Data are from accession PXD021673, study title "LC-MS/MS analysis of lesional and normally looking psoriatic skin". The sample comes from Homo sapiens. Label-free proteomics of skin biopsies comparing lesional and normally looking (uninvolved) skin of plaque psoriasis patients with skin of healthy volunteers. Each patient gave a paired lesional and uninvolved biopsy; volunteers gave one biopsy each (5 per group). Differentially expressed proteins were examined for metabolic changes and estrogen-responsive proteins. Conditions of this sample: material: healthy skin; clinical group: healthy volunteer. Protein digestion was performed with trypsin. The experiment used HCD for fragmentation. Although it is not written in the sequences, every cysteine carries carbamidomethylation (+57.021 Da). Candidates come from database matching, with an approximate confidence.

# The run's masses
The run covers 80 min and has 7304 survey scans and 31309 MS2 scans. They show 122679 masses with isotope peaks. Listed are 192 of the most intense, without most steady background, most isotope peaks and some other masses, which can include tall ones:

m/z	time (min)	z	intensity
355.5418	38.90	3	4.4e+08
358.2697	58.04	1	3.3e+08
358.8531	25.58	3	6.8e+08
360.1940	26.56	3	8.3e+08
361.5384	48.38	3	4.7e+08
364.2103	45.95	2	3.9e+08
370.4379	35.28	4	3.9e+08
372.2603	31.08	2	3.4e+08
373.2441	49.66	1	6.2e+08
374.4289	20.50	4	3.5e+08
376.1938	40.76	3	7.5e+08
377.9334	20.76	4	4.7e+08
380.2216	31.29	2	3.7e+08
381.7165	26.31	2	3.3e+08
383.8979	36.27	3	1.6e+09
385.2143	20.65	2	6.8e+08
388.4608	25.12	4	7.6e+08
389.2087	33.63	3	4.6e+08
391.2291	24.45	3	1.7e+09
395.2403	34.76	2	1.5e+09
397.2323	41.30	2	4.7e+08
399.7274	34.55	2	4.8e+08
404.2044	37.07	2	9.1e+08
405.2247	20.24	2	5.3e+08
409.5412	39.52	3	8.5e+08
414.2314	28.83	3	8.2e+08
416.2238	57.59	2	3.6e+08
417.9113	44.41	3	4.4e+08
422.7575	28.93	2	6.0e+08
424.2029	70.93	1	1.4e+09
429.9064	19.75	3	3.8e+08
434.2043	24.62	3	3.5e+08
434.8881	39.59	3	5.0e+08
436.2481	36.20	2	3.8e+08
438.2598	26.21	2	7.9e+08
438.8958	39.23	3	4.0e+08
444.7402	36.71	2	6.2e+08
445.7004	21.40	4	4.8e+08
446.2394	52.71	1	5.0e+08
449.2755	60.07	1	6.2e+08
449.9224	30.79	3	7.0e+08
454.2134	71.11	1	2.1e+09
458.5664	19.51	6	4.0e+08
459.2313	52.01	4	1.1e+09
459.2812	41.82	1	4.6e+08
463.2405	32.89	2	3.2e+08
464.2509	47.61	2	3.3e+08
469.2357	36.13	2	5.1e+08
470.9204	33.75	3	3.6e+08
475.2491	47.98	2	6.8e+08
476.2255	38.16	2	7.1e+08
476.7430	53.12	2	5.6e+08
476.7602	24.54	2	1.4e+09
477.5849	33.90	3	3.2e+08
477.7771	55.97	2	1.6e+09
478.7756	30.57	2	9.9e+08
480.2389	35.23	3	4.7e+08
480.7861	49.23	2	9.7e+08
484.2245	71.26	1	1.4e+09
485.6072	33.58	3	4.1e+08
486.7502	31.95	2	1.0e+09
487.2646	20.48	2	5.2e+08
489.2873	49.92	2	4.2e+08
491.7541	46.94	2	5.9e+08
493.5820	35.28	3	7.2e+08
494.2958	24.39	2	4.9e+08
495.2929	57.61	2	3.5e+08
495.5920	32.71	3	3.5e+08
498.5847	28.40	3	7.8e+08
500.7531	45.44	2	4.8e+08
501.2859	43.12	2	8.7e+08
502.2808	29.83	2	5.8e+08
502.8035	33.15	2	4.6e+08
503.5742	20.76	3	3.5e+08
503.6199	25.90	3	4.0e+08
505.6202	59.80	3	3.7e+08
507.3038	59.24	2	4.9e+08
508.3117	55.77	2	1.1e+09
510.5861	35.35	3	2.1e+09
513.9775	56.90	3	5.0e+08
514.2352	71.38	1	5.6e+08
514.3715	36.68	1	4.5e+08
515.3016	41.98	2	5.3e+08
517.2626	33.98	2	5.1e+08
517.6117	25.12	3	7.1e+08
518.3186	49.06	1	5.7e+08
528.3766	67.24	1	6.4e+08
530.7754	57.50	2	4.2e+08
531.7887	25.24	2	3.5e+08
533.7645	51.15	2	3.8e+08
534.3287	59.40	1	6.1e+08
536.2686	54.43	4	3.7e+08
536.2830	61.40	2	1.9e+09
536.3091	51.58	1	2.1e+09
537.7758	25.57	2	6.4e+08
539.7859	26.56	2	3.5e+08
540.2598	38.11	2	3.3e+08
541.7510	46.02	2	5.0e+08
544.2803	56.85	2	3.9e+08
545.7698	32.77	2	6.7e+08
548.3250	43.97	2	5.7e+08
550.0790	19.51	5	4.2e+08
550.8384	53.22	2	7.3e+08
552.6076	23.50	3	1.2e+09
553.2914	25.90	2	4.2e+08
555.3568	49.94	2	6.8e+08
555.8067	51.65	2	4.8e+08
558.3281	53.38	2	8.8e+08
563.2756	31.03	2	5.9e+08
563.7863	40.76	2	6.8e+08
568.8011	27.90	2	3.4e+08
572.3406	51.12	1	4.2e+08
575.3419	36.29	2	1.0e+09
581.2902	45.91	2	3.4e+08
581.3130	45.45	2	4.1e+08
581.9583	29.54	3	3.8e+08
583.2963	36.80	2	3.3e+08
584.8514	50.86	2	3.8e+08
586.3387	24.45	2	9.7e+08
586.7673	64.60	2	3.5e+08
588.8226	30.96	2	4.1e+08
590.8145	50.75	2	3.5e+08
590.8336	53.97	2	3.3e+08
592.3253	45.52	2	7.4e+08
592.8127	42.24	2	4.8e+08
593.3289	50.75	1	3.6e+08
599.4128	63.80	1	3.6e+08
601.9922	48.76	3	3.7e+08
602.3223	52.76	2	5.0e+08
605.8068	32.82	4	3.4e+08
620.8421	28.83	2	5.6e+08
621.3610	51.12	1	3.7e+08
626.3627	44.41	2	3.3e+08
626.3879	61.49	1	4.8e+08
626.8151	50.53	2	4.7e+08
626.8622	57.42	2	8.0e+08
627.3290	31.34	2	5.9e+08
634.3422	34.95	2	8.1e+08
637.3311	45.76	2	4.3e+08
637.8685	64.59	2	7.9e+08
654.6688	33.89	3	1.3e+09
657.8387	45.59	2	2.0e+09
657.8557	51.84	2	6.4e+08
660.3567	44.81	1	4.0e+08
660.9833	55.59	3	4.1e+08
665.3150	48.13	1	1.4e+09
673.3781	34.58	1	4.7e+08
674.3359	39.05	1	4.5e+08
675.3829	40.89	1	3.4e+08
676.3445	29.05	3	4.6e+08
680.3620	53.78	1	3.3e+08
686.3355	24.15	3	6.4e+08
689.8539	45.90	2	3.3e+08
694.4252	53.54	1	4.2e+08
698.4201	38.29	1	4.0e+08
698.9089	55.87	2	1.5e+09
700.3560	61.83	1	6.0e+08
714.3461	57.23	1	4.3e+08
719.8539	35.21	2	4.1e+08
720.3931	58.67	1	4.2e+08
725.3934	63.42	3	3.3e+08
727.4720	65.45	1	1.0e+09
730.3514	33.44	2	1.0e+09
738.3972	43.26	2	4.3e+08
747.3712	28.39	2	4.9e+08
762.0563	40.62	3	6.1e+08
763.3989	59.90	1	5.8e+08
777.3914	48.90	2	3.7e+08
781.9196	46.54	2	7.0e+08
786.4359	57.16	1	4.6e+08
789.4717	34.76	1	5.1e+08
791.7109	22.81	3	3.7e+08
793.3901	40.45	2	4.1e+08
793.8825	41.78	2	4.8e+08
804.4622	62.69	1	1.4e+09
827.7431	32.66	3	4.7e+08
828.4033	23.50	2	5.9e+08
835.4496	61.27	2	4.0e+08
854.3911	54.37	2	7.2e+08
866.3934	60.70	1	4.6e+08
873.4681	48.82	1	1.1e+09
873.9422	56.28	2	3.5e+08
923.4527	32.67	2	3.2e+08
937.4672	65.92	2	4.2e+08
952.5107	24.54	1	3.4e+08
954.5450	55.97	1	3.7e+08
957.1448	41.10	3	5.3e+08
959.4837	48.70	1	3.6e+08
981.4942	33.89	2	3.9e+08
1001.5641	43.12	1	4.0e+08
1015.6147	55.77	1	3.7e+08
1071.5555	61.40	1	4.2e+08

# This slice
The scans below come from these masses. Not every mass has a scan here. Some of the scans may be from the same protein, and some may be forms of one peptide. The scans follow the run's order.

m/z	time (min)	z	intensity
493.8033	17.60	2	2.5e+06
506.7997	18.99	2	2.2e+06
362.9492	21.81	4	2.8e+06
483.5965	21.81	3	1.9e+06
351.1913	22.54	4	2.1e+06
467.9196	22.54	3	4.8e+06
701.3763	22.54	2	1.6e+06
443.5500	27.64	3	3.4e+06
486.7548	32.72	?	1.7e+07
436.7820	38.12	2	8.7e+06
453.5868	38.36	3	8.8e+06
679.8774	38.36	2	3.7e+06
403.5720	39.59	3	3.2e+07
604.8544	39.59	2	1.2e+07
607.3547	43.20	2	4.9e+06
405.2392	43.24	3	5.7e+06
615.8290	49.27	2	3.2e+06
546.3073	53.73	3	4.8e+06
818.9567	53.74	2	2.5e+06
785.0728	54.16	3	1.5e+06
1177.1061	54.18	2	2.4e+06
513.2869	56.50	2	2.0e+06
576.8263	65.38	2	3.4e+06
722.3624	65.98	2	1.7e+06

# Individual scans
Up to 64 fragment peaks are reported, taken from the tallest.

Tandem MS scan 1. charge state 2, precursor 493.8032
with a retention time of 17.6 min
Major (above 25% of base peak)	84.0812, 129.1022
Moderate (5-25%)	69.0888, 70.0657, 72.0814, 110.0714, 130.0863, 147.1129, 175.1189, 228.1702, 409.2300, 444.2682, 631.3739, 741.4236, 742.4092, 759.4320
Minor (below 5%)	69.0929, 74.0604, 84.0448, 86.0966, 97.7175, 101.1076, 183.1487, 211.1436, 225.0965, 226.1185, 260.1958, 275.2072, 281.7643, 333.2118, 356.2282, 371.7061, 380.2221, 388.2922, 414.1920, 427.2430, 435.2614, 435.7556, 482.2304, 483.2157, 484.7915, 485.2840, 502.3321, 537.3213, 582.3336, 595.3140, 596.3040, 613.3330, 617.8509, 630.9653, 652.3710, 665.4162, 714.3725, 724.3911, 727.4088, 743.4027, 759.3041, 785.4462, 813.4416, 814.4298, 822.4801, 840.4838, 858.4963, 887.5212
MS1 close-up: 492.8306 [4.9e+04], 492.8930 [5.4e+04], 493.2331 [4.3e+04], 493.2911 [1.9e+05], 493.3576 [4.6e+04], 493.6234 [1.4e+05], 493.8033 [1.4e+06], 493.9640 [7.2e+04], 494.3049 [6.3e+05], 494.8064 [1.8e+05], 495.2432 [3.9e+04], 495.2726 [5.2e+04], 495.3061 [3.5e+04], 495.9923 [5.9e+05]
Ranked matches:
1) VKQENKLK (0.99)
Peak labels: 147.1129 -> y1; 260.1958 -> y2; 388.2922 -> y3; 502.3321 -> y4; 631.3739 -> y5; 759.4320 -> y6; 380.2221 -> y6 2+; 887.5212 -> y7; 444.2682 -> y7 2+; 228.1702 -> b2; 356.2282 -> b3; 727.4088 -> b6; 840.4838 -> b7; 129.1022 -> y1-H2O; 130.0863 -> y1-NH3; 741.4236 -> y6-H2O; 742.4092 -> y6-NH3; 371.7061 -> y6-NH3 2+; 435.2614 -> y7-H2O 2+; 435.7556 -> y7-NH3 2+; 211.1436 -> b2-NH3; 822.4801 -> b7-H2O; 484.7915 -> precursor-H2O 2+; 485.2840 -> precursor-NH3 2+; 72.0814 -> V immonium; 84.0448 -> E-H2O immonium; 84.0812 -> K-NH3 immonium; 86.0966 -> L/I immonium; 101.1076 -> K immonium

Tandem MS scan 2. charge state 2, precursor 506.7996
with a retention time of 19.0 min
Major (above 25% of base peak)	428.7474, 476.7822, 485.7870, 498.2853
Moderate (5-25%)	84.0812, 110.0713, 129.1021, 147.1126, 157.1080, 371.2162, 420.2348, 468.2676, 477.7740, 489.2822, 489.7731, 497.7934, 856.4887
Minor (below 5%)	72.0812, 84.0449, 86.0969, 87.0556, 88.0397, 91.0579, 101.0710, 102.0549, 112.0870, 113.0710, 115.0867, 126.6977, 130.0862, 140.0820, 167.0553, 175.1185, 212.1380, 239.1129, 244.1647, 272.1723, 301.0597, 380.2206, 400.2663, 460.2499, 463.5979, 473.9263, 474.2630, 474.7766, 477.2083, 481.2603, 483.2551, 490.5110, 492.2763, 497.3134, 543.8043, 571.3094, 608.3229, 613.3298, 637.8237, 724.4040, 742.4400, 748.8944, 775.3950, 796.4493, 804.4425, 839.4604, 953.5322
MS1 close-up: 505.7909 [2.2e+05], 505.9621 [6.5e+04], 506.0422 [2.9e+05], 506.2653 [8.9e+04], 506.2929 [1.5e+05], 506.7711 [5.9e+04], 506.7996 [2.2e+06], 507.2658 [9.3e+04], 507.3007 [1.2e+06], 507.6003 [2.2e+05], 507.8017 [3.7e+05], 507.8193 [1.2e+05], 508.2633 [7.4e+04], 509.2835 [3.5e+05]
Ranked matches:
1) RNWRKPR (0.95)
Peak labels: 175.1185 -> y1; 272.1723 -> y2; 400.2663 -> y3; 742.4400 -> y5; 856.4887 -> y6; 428.7474 -> y6 2+; 613.3298 -> b4; 371.2162 -> b5 2+; 157.1080 -> y1-H2O; 839.4604 -> y6-NH3; 420.2348 -> y6-NH3 2+; 724.4040 -> b5-NH3; 497.7934 -> precursor-H2O 2+; 498.2853 -> precursor-NH3 2+; 84.0812 -> K-NH3 immonium; 87.0556 -> N immonium; 112.0870 -> R-NH3 immonium

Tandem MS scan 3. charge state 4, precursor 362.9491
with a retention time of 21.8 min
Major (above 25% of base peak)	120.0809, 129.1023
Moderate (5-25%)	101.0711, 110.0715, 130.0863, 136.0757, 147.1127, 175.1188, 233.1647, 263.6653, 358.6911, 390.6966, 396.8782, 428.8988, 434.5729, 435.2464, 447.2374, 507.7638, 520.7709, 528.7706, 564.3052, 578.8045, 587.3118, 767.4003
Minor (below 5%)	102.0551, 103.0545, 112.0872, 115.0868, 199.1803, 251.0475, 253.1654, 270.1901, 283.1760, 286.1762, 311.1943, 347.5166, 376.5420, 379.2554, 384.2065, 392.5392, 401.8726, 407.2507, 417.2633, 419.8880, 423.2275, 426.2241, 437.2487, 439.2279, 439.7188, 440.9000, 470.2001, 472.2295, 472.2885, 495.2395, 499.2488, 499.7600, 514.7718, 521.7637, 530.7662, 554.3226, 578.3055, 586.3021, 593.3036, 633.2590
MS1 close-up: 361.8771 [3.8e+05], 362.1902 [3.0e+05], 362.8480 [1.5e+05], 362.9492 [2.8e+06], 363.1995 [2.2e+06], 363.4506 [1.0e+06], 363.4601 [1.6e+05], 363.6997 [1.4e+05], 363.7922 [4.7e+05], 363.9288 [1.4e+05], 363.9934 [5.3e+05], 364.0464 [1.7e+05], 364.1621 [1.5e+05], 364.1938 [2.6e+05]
Ranked matches:
1) FIRHQSDRYVK (0.99)
Peak labels: 147.1127 -> y1; 283.1760 -> y4 2+; 767.4003 -> y6; 384.2065 -> y6 2+; 396.8782 -> y9 3+; 434.5729 -> y10 3+; 417.2633 -> b3; 554.3226 -> b4; 520.7709 -> b8 2+; 347.5166 -> b8 3+; 401.8726 -> b9 3+; 129.1023 -> y1-H2O; 130.0863 -> y1-NH3; 439.2279 -> y7-H2O 2+; 439.7188 -> y7-NH3 2+; 507.7638 -> y8-H2O 2+; 586.3021 -> y9-NH3 2+; 593.3036 -> b9-H2O 2+; 233.1647 -> a2; 358.6911 -> precursor-NH3 4+; 270.1901 -> IR internal; 407.2507 -> IRH internal; 101.0711 -> Q immonium; 110.0715 -> H immonium; 112.0872 -> R-NH3 immonium; 120.0809 -> F immonium; 136.0757 -> Y immonium

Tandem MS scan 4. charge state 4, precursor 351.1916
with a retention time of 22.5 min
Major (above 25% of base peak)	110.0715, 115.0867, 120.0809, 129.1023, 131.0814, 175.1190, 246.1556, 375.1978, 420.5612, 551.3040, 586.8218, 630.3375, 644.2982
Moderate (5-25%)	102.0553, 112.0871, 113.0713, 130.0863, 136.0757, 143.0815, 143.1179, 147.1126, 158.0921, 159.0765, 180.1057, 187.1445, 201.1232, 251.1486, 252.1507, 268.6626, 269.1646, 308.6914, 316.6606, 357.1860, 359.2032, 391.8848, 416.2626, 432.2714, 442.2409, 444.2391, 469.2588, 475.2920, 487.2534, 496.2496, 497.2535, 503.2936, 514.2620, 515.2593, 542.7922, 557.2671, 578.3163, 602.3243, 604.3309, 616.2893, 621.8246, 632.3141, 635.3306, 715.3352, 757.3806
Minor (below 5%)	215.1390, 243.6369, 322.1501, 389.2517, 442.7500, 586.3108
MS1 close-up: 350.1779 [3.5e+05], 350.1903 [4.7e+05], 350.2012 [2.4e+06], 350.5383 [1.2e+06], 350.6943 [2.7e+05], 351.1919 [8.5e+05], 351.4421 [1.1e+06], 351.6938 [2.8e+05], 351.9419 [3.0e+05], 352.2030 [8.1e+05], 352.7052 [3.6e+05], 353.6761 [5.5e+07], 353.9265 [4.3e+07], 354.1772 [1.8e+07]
Ranked matches:
1) AASAAREELKEAR (0.99)
Peak labels: 175.1190 -> y1; 246.1556 -> y2; 375.1978 -> y3; 503.2936 -> y4; 252.1507 -> y4 2+; 308.6914 -> y5 2+; 551.3040 -> y9 2+; 586.8218 -> y10 2+; 630.3375 -> y11 2+; 420.5612 -> y11 3+; 444.2391 -> y12 3+; 143.0815 -> b2; 158.0921 -> y1-NH3; 357.1860 -> y3-H2O; 243.6369 -> y4-NH3 2+; 542.7922 -> y9-NH3 2+; 621.8246 -> y11-NH3 2+; 115.0867 -> a2; 131.0814 -> AS-CO internal; 159.0765 -> AS internal; 102.0553 -> E immonium; 112.0871 -> R-NH3 immonium

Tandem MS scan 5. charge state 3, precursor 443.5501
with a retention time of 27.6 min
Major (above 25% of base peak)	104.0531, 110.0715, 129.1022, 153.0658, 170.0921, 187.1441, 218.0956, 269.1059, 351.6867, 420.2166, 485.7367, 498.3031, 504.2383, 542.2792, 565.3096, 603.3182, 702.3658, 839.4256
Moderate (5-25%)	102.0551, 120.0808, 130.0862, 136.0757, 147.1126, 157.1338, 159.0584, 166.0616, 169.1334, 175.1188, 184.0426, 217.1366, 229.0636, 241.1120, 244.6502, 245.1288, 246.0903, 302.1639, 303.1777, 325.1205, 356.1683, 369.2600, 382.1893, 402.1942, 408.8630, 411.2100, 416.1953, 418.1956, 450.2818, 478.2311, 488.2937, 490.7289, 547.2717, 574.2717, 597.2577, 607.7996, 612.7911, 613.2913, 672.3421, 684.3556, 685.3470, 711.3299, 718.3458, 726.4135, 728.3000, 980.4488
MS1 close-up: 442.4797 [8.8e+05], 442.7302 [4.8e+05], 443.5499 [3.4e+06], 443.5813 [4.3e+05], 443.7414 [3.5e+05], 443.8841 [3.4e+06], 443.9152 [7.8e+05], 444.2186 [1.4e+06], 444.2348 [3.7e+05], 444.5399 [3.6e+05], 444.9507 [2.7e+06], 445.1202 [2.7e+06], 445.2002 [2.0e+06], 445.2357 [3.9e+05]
Ranked matches:
1) NMLMHHDRFK (0.99)
Peak labels: 147.1126 -> y1; 450.2818 -> y3; 565.3096 -> y4; 702.3658 -> y5; 351.6867 -> y5 2+; 839.4256 -> y6; 420.2166 -> y6 2+; 485.7367 -> y7 2+; 542.2792 -> y8 2+; 607.7996 -> y9 2+; 246.0903 -> b2; 129.1022 -> y1-H2O; 130.0862 -> y1-NH3; 684.3556 -> y5-H2O; 685.3470 -> y5-NH3; 411.2100 -> y6-H2O 2+; 229.0636 -> b2-NH3; 218.0956 -> a2; 241.1120 -> MH-CO internal; 269.1059 -> MH internal; 382.1893 -> LMH internal; 104.0531 -> M immonium; 110.0715 -> H immonium; 120.0808 -> F immonium

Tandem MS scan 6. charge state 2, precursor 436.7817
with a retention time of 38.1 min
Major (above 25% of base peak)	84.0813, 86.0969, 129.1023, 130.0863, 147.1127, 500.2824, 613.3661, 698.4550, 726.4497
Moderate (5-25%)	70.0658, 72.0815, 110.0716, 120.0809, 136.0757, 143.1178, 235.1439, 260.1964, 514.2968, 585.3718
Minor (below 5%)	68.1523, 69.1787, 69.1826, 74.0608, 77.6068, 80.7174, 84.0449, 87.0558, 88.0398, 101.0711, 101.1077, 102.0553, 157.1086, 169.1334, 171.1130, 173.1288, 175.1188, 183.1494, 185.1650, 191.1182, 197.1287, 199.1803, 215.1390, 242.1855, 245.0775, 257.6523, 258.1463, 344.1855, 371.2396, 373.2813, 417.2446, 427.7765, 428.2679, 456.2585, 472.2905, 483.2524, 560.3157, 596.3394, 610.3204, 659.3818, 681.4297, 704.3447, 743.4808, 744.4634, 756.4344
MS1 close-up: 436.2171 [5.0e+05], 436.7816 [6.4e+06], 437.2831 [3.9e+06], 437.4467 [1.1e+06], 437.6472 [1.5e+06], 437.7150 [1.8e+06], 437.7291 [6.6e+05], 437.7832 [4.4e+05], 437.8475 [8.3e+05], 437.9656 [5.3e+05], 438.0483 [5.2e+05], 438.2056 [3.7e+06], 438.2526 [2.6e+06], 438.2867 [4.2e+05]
Ranked matches:
1) RLTELLK (0.90)
Peak labels: 147.1127 -> y1; 260.1964 -> y2; 373.2813 -> y3; 371.2396 -> b3; 500.2824 -> b4; 613.3661 -> b5; 726.4497 -> b6; 129.1023 -> y1-H2O; 130.0863 -> y1-NH3; 242.1855 -> y2-H2O; 483.2524 -> b4-NH3; 596.3394 -> b5-NH3; 472.2905 -> a4; 585.3718 -> a5; 698.4550 -> a6; 427.7765 -> precursor-H2O 2+; 428.2679 -> precursor-NH3 2+; 197.1287 -> LT-H2O internal; 215.1390 -> LT internal; 74.0608 -> T immonium; 84.0449 -> E-H2O immonium; 84.0813 -> K-NH3 immonium; 86.0969 -> L/I immonium; 101.1077 -> K immonium; 102.0553 -> E immonium

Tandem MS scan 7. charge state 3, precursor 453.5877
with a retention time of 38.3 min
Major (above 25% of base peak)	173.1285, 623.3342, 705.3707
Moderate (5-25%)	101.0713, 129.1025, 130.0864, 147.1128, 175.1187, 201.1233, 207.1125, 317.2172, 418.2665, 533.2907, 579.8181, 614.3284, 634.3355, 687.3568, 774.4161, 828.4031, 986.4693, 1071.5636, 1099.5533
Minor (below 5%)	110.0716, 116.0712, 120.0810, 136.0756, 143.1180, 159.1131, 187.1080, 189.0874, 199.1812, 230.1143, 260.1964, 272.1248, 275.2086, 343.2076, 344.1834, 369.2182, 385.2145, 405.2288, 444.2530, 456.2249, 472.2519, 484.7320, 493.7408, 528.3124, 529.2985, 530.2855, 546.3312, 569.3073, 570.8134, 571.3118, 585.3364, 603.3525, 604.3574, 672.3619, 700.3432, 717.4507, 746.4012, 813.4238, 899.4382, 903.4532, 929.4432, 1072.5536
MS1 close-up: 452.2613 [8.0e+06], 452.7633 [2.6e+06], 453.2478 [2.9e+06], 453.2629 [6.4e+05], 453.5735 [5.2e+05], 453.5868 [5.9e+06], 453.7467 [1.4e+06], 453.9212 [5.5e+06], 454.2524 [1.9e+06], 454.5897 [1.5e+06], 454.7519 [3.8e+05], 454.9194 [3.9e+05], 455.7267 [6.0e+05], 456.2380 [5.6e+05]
Ranked matches:
1) ISVREPMQTGIK (0.99)
Peak labels: 147.1128 -> y1; 260.1964 -> y2; 317.2172 -> y3; 159.1131 -> y3 2+; 418.2665 -> y4; 546.3312 -> y5; 774.4161 -> y7; 903.4532 -> y8; 530.2855 -> y9 2+; 579.8181 -> y10 2+; 623.3342 -> y11 2+; 201.1233 -> b2; 585.3364 -> b5; 813.4238 -> b7; 1099.5533 -> b10; 129.1025 -> y1-H2O; 130.0864 -> y1-NH3; 528.3124 -> y5-H2O; 529.2985 -> y5-NH3; 570.8134 -> y10-H2O 2+; 571.3118 -> y10-NH3 2+; 614.3284 -> y11-H2O 2+; 173.1285 -> a2; 1071.5636 -> a10; 187.1080 -> SV internal; 230.1143 -> QT internal; 343.2076 -> SVR internal; 472.2519 -> SVRE internal; 101.0713 -> Q immonium

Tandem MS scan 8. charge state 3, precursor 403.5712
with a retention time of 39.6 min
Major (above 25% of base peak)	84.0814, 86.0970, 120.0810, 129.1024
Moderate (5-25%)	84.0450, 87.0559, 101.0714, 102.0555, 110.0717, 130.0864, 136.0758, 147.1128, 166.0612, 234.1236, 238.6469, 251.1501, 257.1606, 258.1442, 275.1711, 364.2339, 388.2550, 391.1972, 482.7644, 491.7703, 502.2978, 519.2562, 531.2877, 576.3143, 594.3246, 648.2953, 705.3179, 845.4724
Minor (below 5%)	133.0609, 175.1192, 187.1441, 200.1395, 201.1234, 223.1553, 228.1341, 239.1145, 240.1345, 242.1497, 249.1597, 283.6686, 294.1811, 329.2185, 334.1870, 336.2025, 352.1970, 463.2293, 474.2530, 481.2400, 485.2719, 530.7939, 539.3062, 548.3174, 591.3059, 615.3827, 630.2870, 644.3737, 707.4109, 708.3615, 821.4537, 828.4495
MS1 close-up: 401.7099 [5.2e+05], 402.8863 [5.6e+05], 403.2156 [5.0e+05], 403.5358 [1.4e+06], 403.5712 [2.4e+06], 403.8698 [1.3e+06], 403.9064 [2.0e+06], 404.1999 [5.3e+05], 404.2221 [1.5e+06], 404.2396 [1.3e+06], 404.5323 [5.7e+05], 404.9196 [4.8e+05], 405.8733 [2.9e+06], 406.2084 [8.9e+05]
Ranked matches:
1) ILHTELNLQK (0.99)
Peak labels: 147.1128 -> y1; 275.1711 -> y2; 388.2550 -> y3; 502.2978 -> y4; 615.3827 -> y5; 845.4724 -> y7; 491.7703 -> y8 2+; 364.2339 -> b3; 594.3246 -> b5; 707.4109 -> b6; 821.4537 -> b7; 129.1024 -> y1-H2O; 130.0864 -> y1-NH3; 257.1606 -> y2-H2O; 258.1442 -> y2-NH3; 485.2719 -> y4-NH3; 828.4495 -> y7-NH3; 482.7644 -> y8-H2O 2+; 539.3062 -> y9-H2O 2+; 576.3143 -> b5-H2O; 200.1395 -> LN-CO internal; 223.1553 -> LH-CO internal; 228.1341 -> LN internal; 239.1145 -> HT internal; 242.1497 -> LQ internal; 251.1501 -> LH internal; 334.1870 -> LHT-H2O internal; 352.1970 -> LHT internal; 481.2400 -> LHTE internal; 84.0450 -> E-H2O immonium; 84.0814 -> K-NH3 immonium; 86.0970 -> L/I immonium; 87.0559 -> N immonium; 101.0714 -> Q immonium; 102.0555 -> E immonium; 110.0717 -> H immonium

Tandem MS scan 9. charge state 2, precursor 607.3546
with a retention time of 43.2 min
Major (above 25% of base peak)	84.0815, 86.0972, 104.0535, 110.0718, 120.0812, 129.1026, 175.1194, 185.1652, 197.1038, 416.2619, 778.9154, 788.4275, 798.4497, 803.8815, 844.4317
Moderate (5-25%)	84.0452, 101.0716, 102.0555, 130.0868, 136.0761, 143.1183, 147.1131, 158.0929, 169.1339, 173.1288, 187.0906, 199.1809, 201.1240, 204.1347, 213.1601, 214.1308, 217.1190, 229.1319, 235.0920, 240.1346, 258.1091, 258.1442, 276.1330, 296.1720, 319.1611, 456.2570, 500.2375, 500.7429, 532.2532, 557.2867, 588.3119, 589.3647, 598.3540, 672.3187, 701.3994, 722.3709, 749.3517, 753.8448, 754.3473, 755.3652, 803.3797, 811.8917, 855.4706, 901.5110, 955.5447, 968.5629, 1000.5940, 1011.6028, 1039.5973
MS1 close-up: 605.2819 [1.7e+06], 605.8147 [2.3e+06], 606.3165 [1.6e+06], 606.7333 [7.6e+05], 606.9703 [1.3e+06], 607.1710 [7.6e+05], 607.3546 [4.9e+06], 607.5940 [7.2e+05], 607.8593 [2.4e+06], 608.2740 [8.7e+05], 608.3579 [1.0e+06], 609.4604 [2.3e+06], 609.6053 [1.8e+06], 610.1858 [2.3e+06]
Ranked matches:
1) GRVLSIGDGIAR (0.99)
Peak labels: 175.1194 -> y1; 416.2619 -> y4; 588.3119 -> y6; 701.3994 -> y7; 788.4275 -> y8; 901.5110 -> y9; 1000.5940 -> y10; 214.1308 -> b2; 798.4497 -> b8; 855.4706 -> b9; 968.5629 -> b10; 1039.5973 -> b11; 158.0929 -> y1-NH3; 229.1319 -> y2-NH3; 197.1038 -> b2-NH3; 296.1720 -> b3-NH3; 1011.6028 -> a11; 598.3540 -> precursor-H2O 2+; 173.1288 -> LS-CO internal; 185.1652 -> VL-CO internal; 201.1240 -> LS internal; 213.1601 -> VL internal; 240.1346 -> SIG-H2O internal; 258.1442 -> SIG internal; 86.0972 -> L/I immonium

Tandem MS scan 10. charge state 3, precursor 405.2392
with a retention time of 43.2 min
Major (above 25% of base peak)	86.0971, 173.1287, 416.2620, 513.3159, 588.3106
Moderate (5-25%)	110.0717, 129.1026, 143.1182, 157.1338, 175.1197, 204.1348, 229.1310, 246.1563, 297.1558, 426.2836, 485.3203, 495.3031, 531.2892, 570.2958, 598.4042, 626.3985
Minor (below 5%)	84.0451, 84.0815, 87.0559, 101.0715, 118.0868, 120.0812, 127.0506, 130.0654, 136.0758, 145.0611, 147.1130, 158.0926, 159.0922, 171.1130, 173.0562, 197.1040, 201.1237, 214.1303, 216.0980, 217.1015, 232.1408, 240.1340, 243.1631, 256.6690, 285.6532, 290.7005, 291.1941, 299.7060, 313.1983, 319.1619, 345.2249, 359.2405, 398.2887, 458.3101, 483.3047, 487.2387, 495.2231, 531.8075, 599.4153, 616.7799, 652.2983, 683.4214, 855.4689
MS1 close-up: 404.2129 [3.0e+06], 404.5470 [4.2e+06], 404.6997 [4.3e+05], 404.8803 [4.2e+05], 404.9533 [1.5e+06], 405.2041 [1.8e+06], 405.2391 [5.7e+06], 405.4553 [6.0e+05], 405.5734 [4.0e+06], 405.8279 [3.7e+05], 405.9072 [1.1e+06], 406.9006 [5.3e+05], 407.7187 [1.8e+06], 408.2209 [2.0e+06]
The same neutral mass as scan 9, at another charge and at about the same time. The peaks in common include scan 9's b2, b9, y1, y4 and y6.
Ranked matches:
1) GRVLSIGDGIAR (0.99)
Peak labels: 175.1197 -> y1; 246.1563 -> y2; 359.2405 -> y3; 416.2620 -> y4; 531.2892 -> y5; 588.3106 -> y6; 214.1303 -> b2; 313.1983 -> b3; 426.2836 -> b4; 513.3159 -> b5; 626.3985 -> b6; 683.4214 -> b7; 855.4689 -> b9; 158.0926 -> y1-NH3; 229.1310 -> y2-NH3; 570.2958 -> y6-H2O; 285.6532 -> y6-H2O 2+; 197.1040 -> b2-NH3; 495.3031 -> b5-H2O; 398.2887 -> a4; 485.3203 -> a5; 598.4042 -> a6; 143.1182 -> IG-CO internal; 145.0611 -> GD-CO internal; 171.1130 -> IG internal; 173.0562 -> GD internal; 173.1287 -> LS-CO internal; 201.1237 -> LS internal; 86.0971 -> L/I immonium

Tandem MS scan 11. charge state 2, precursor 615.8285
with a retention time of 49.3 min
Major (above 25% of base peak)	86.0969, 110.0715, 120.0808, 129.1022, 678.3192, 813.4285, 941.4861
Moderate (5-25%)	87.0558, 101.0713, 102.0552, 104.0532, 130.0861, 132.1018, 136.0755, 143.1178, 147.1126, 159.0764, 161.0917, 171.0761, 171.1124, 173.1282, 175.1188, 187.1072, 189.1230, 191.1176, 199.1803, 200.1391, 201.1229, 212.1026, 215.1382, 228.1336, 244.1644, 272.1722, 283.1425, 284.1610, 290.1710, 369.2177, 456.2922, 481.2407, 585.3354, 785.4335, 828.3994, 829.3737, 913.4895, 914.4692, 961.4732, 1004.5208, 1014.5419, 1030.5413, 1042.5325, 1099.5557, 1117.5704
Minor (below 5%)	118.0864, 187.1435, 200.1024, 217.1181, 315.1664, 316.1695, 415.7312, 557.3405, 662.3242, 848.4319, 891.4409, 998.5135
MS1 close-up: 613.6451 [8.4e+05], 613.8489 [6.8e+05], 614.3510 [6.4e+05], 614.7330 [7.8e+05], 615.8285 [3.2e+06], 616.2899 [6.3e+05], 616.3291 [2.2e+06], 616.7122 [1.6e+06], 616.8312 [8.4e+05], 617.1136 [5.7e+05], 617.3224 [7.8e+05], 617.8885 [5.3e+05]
Compared with scan 7, the neutral mass is about 128.10 Da lighter. The peaks in common include that scan's b2, b5, b7 and b10. Shifted by that mass: that scan's y2 to 132.1018 (y1 here), y3 to 189.1230 (y2 here), y4 to 290.1710 (y3 here).
Ranked matches:
1) ISVREPMQTGI (0.99)
Peak labels: 132.1018 -> y1; 189.1230 -> y2; 290.1710 -> y3; 1030.5413 -> y9; 1117.5704 -> y10; 201.1229 -> b2; 456.2922 -> b4; 585.3354 -> b5; 813.4285 -> b7; 941.4861 -> b8; 1042.5325 -> b9; 1099.5557 -> b10; 171.1124 -> y2-H2O; 173.1282 -> a2; 557.3405 -> a5; 785.4335 -> a7; 913.4895 -> a8; 1014.5419 -> a9; 86.0969 -> L/I immonium; 101.0713 -> Q immonium; 102.0552 -> E immonium; 104.0532 -> M immonium

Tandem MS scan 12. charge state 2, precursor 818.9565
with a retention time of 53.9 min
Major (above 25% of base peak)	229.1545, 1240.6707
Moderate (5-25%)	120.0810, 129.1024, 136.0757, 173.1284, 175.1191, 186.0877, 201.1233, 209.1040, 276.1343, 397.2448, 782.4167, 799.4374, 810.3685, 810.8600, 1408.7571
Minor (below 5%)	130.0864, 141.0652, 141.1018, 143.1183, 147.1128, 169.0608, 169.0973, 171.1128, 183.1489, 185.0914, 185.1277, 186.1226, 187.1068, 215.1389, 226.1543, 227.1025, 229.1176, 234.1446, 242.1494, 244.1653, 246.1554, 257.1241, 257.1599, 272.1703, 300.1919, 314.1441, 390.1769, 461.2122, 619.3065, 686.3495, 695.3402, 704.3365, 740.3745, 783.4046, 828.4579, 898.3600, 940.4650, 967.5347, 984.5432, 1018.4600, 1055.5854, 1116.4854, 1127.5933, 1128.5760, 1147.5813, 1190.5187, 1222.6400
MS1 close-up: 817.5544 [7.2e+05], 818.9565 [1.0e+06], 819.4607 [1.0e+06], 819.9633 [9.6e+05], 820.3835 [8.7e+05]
Ranked matches:
1) ANAGKPKDPTFIPAPI (0.99)
Peak labels: 229.1545 -> y2; 300.1919 -> y3; 397.2448 -> y4; 186.0877 -> b2; 257.1241 -> b3; 314.1441 -> b4; 782.4167 -> b8; 1127.5933 -> b11; 1240.6707 -> b12; 1408.7571 -> b14; 169.0608 -> b2-NH3; 141.1018 -> PA-CO internal; 169.0973 -> PA internal; 186.1226 -> GK internal; 226.1543 -> KP internal; 257.1599 -> AGK internal; 686.3495 -> PKDPTF internal; 120.0810 -> F immonium

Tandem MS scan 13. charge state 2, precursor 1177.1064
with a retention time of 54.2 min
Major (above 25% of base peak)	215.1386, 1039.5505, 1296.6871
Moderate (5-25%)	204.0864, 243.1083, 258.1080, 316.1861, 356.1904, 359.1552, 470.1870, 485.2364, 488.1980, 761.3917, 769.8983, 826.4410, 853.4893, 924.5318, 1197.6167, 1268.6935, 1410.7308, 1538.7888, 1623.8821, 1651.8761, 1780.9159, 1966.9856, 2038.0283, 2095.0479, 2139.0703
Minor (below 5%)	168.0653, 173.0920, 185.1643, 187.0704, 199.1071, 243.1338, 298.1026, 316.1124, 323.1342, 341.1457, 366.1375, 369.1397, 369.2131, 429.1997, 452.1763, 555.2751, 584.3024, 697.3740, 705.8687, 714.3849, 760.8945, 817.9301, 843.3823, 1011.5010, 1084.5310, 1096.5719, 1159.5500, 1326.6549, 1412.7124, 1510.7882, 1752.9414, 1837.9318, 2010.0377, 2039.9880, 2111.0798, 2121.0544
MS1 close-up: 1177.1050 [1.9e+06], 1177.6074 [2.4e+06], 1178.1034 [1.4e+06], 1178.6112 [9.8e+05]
Ranked matches:
1) VLNQELRADGTVNQIEGEATPV (0.99)
Peak labels: 215.1386 -> y2; 316.1861 -> y3; 584.3024 -> b5; 853.4893 -> b7; 924.5318 -> b8; 1039.5505 -> b9; 1096.5719 -> b10; 1197.6167 -> b11; 1296.6871 -> b12; 1410.7308 -> b13; 705.8687 -> b13 2+; 1538.7888 -> b14; 769.8983 -> b14 2+; 1651.8761 -> b15; 826.4410 -> b15 2+; 1780.9159 -> b16; 1837.9318 -> b17; 1966.9856 -> b18; 2038.0283 -> b19; 2139.0703 -> b20; 369.2131 -> y4-H2O; 555.2751 -> y6-H2O; 760.8945 -> b14-H2O 2+; 761.3917 -> b14-NH3 2+; 817.9301 -> b15-NH3 2+; 2121.0544 -> b20-H2O; 185.1643 -> a2; 1268.6935 -> a12; 1510.7882 -> a14; 1623.8821 -> a15; 2111.0798 -> a20; 173.0920 -> AT internal; 187.0704 -> AD internal; 199.1071 -> TP internal; 243.1083 -> NQ internal; 243.1338 -> EL internal; 258.1080 -> QE internal; 298.1026 -> EGE-H2O internal; 316.1124 -> EGE internal; 356.1904 -> LNQ internal; 359.1552 -> GEAT internal; 429.1997 -> IEGE internal; 485.2364 -> LNQE internal

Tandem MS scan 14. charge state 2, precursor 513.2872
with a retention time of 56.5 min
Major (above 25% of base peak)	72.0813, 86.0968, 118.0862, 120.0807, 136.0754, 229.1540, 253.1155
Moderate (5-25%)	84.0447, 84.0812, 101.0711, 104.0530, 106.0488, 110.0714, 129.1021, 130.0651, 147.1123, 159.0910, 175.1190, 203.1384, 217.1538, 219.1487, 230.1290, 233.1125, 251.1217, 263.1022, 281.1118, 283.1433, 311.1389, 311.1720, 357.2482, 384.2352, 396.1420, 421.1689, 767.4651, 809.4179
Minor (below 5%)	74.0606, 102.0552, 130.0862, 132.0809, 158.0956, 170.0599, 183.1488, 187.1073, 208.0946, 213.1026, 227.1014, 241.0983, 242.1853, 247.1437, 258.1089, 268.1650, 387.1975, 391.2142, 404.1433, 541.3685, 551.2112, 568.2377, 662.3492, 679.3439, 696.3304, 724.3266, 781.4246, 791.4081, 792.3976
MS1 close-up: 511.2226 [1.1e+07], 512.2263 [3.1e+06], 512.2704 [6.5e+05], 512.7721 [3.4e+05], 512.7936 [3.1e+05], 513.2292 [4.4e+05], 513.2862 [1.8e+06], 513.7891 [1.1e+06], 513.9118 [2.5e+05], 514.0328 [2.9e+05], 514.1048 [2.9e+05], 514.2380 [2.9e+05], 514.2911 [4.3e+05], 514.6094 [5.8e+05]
Ranked matches:
1) LKQEYFVV (0.35)
2) something unlisted (0.65)
Peak labels: 118.0862 -> y1; 217.1538 -> y2; 242.1853 -> b2; 662.3492 -> b5; 809.4179 -> b6; 791.4081 -> b6-H2O; 792.3976 -> b6-NH3; 781.4246 -> a6; 219.1487 -> FV-CO internal; 247.1437 -> FV internal; 258.1089 -> QE internal; 283.1433 -> YF-CO internal; 311.1389 -> YF internal; 421.1689 -> QEY internal; 568.2377 -> QEYF internal; 72.0813 -> V immonium; 84.0447 -> E-H2O immonium; 84.0812 -> K-NH3 immonium; 86.0968 -> L/I immonium; 101.0711 -> Q immonium; 102.0552 -> E immonium; 120.0807 -> F immonium; 136.0754 -> Y immonium

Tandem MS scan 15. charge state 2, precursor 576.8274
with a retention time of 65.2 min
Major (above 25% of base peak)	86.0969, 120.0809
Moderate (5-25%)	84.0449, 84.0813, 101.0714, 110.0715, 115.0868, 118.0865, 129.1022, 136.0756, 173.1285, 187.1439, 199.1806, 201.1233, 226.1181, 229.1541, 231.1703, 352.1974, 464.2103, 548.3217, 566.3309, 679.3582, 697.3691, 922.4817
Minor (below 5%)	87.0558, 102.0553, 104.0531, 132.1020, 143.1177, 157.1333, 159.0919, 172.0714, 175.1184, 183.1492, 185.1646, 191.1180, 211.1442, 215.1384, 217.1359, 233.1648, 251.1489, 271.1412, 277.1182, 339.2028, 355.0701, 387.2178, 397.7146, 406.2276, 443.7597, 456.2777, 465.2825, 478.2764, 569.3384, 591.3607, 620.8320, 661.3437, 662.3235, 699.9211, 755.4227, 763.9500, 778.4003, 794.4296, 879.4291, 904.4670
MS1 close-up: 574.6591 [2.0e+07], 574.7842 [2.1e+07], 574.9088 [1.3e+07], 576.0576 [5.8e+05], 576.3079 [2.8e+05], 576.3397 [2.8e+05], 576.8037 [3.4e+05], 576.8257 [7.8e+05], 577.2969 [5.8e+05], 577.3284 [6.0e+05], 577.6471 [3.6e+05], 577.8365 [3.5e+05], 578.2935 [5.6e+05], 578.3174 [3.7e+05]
Ranked matches:
1) TIHLTMPQLV (0.99)
Peak labels: 118.0865 -> y1; 231.1703 -> y2; 456.2777 -> y4; 215.1384 -> b2; 352.1974 -> b3; 465.2825 -> b4; 566.3309 -> b5; 697.3691 -> b6; 794.4296 -> b7; 397.7146 -> b7 2+; 922.4817 -> b8; 548.3217 -> b5-H2O; 679.3582 -> b6-H2O; 904.4670 -> b8-H2O; 187.1439 -> a2; 226.1181 -> PQ internal; 251.1489 -> IH internal; 339.2028 -> PQL internal; 84.0449 -> Q-NH3 immonium; 86.0969 -> L/I immonium; 101.0714 -> Q immonium; 104.0531 -> M immonium; 110.0715 -> H immonium

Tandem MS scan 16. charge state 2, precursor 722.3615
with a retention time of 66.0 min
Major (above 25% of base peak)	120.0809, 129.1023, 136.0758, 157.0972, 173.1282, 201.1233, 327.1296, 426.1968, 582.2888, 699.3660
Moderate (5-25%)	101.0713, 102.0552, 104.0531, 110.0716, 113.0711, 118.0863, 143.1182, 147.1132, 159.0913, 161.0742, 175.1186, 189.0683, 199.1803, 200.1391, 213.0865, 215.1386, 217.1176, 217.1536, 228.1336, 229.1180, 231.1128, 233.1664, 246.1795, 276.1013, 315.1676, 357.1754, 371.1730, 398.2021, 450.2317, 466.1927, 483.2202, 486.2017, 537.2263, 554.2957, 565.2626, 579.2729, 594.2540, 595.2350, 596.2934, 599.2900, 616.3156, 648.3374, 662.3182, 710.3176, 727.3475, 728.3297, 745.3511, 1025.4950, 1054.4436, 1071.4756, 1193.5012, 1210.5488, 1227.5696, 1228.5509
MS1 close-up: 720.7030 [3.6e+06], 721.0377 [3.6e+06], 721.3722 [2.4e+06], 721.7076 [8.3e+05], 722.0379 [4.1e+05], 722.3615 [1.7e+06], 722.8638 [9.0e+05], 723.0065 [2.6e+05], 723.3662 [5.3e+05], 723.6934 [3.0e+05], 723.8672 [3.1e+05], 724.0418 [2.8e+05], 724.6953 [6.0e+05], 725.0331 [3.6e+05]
Ranked matches:
1) GMSLNLEPDNVGVV (0.99)
Peak labels: 118.0863 -> y1; 217.1536 -> y2; 699.3660 -> y7; 189.0683 -> b2; 276.1013 -> b3; 616.3156 -> b6; 745.3511 -> b7; 1071.4756 -> b10; 1227.5696 -> b12; 371.1730 -> b4-H2O; 486.2017 -> b5-NH3; 599.2900 -> b6-NH3; 727.3475 -> b7-H2O; 728.3297 -> b7-NH3; 1054.4436 -> b10-NH3; 1210.5488 -> b12-NH3; 161.0742 -> a2; 315.1676 -> SLN internal; 327.1296 -> PDN internal; 357.1754 -> NLE internal; 426.1968 -> PDNV internal; 483.2202 -> PDNVG internal; 582.2888 -> PDNVGV internal; 102.0552 -> E immonium; 104.0531 -> M immonium

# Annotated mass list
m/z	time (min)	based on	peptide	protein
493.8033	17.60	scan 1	VKQENKLK	PYGB (or a close relative)
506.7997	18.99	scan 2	RNWRKPR	RPL32
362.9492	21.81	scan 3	FIRHQSDRYVK	RPL32
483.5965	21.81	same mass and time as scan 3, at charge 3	FIRHQSDRYVK	RPL32
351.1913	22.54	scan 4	AASAAREELKEAR	LMNB2
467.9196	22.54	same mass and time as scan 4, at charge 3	AASAAREELKEAR	LMNB2
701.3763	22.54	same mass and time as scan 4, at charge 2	AASAAREELKEAR	LMNB2
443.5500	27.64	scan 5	NMLMHHDRFK	PYGB (or a close relative)
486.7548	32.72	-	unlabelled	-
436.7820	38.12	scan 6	RLTELLK	ATP5F1A (or a close relative)
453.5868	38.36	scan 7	ISVREPMQTGIK	ATP5F1A
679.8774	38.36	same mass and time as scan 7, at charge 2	ISVREPMQTGIK	ATP5F1A
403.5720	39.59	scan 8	ILHTELNLQK	AGT
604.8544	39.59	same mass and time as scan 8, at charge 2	ILHTELNLQK	AGT
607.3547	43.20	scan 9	GRVLSIGDGIAR	ATP5F1A
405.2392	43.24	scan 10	GRVLSIGDGIAR	ATP5F1A
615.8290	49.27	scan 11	ISVREPMQTGI	ATP5F1A
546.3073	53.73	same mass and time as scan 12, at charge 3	ANAGKPKDPTFIPAPI	AGT
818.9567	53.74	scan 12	ANAGKPKDPTFIPAPI	AGT
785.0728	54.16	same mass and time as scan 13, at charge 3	VLNQELRADGTVNQIEGEATPV	APOD
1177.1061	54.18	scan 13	VLNQELRADGTVNQIEGEATPV	APOD
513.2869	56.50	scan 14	LKQEYFVV (only a guess)	PYGB (or a close relative), if the peptide is right
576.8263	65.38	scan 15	TIHLTMPQLV	AGT
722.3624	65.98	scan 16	GMSLNLEPDNVGVV	ATP5F1A

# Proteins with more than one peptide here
- Scans 1 and 5: 2 peptides of Glycogen phosphorylase, brain form (PYGB, P11216). These scans cover residues 538-545 and 764-773 of its 843 residues. Each could also come from a close relative. Scan 14 may belong here too.
- Scans 2 and 3: 2 peptides of Large ribosomal subunit protein eL32 (RPL32, P62910). These scans cover residues 20-30 and 33-39 of its 135 residues.
- Scans 6, 7, 9, 10, 11 and 16: 5 peptides of ATP synthase F(1) complex subunit alpha, mitochondrial (ATP5F1A, P25705). These scans cover residues 72-83, 104-117, 183-194 and 466-472 of its 553 residues. 1 of the peptides could also come from a close relative.
- Scans 8, 12 and 15: 3 peptides of Angiotensinogen (AGT, P01019). These scans cover residues 48-63, 367-376 and 395-404 of its 476 residues.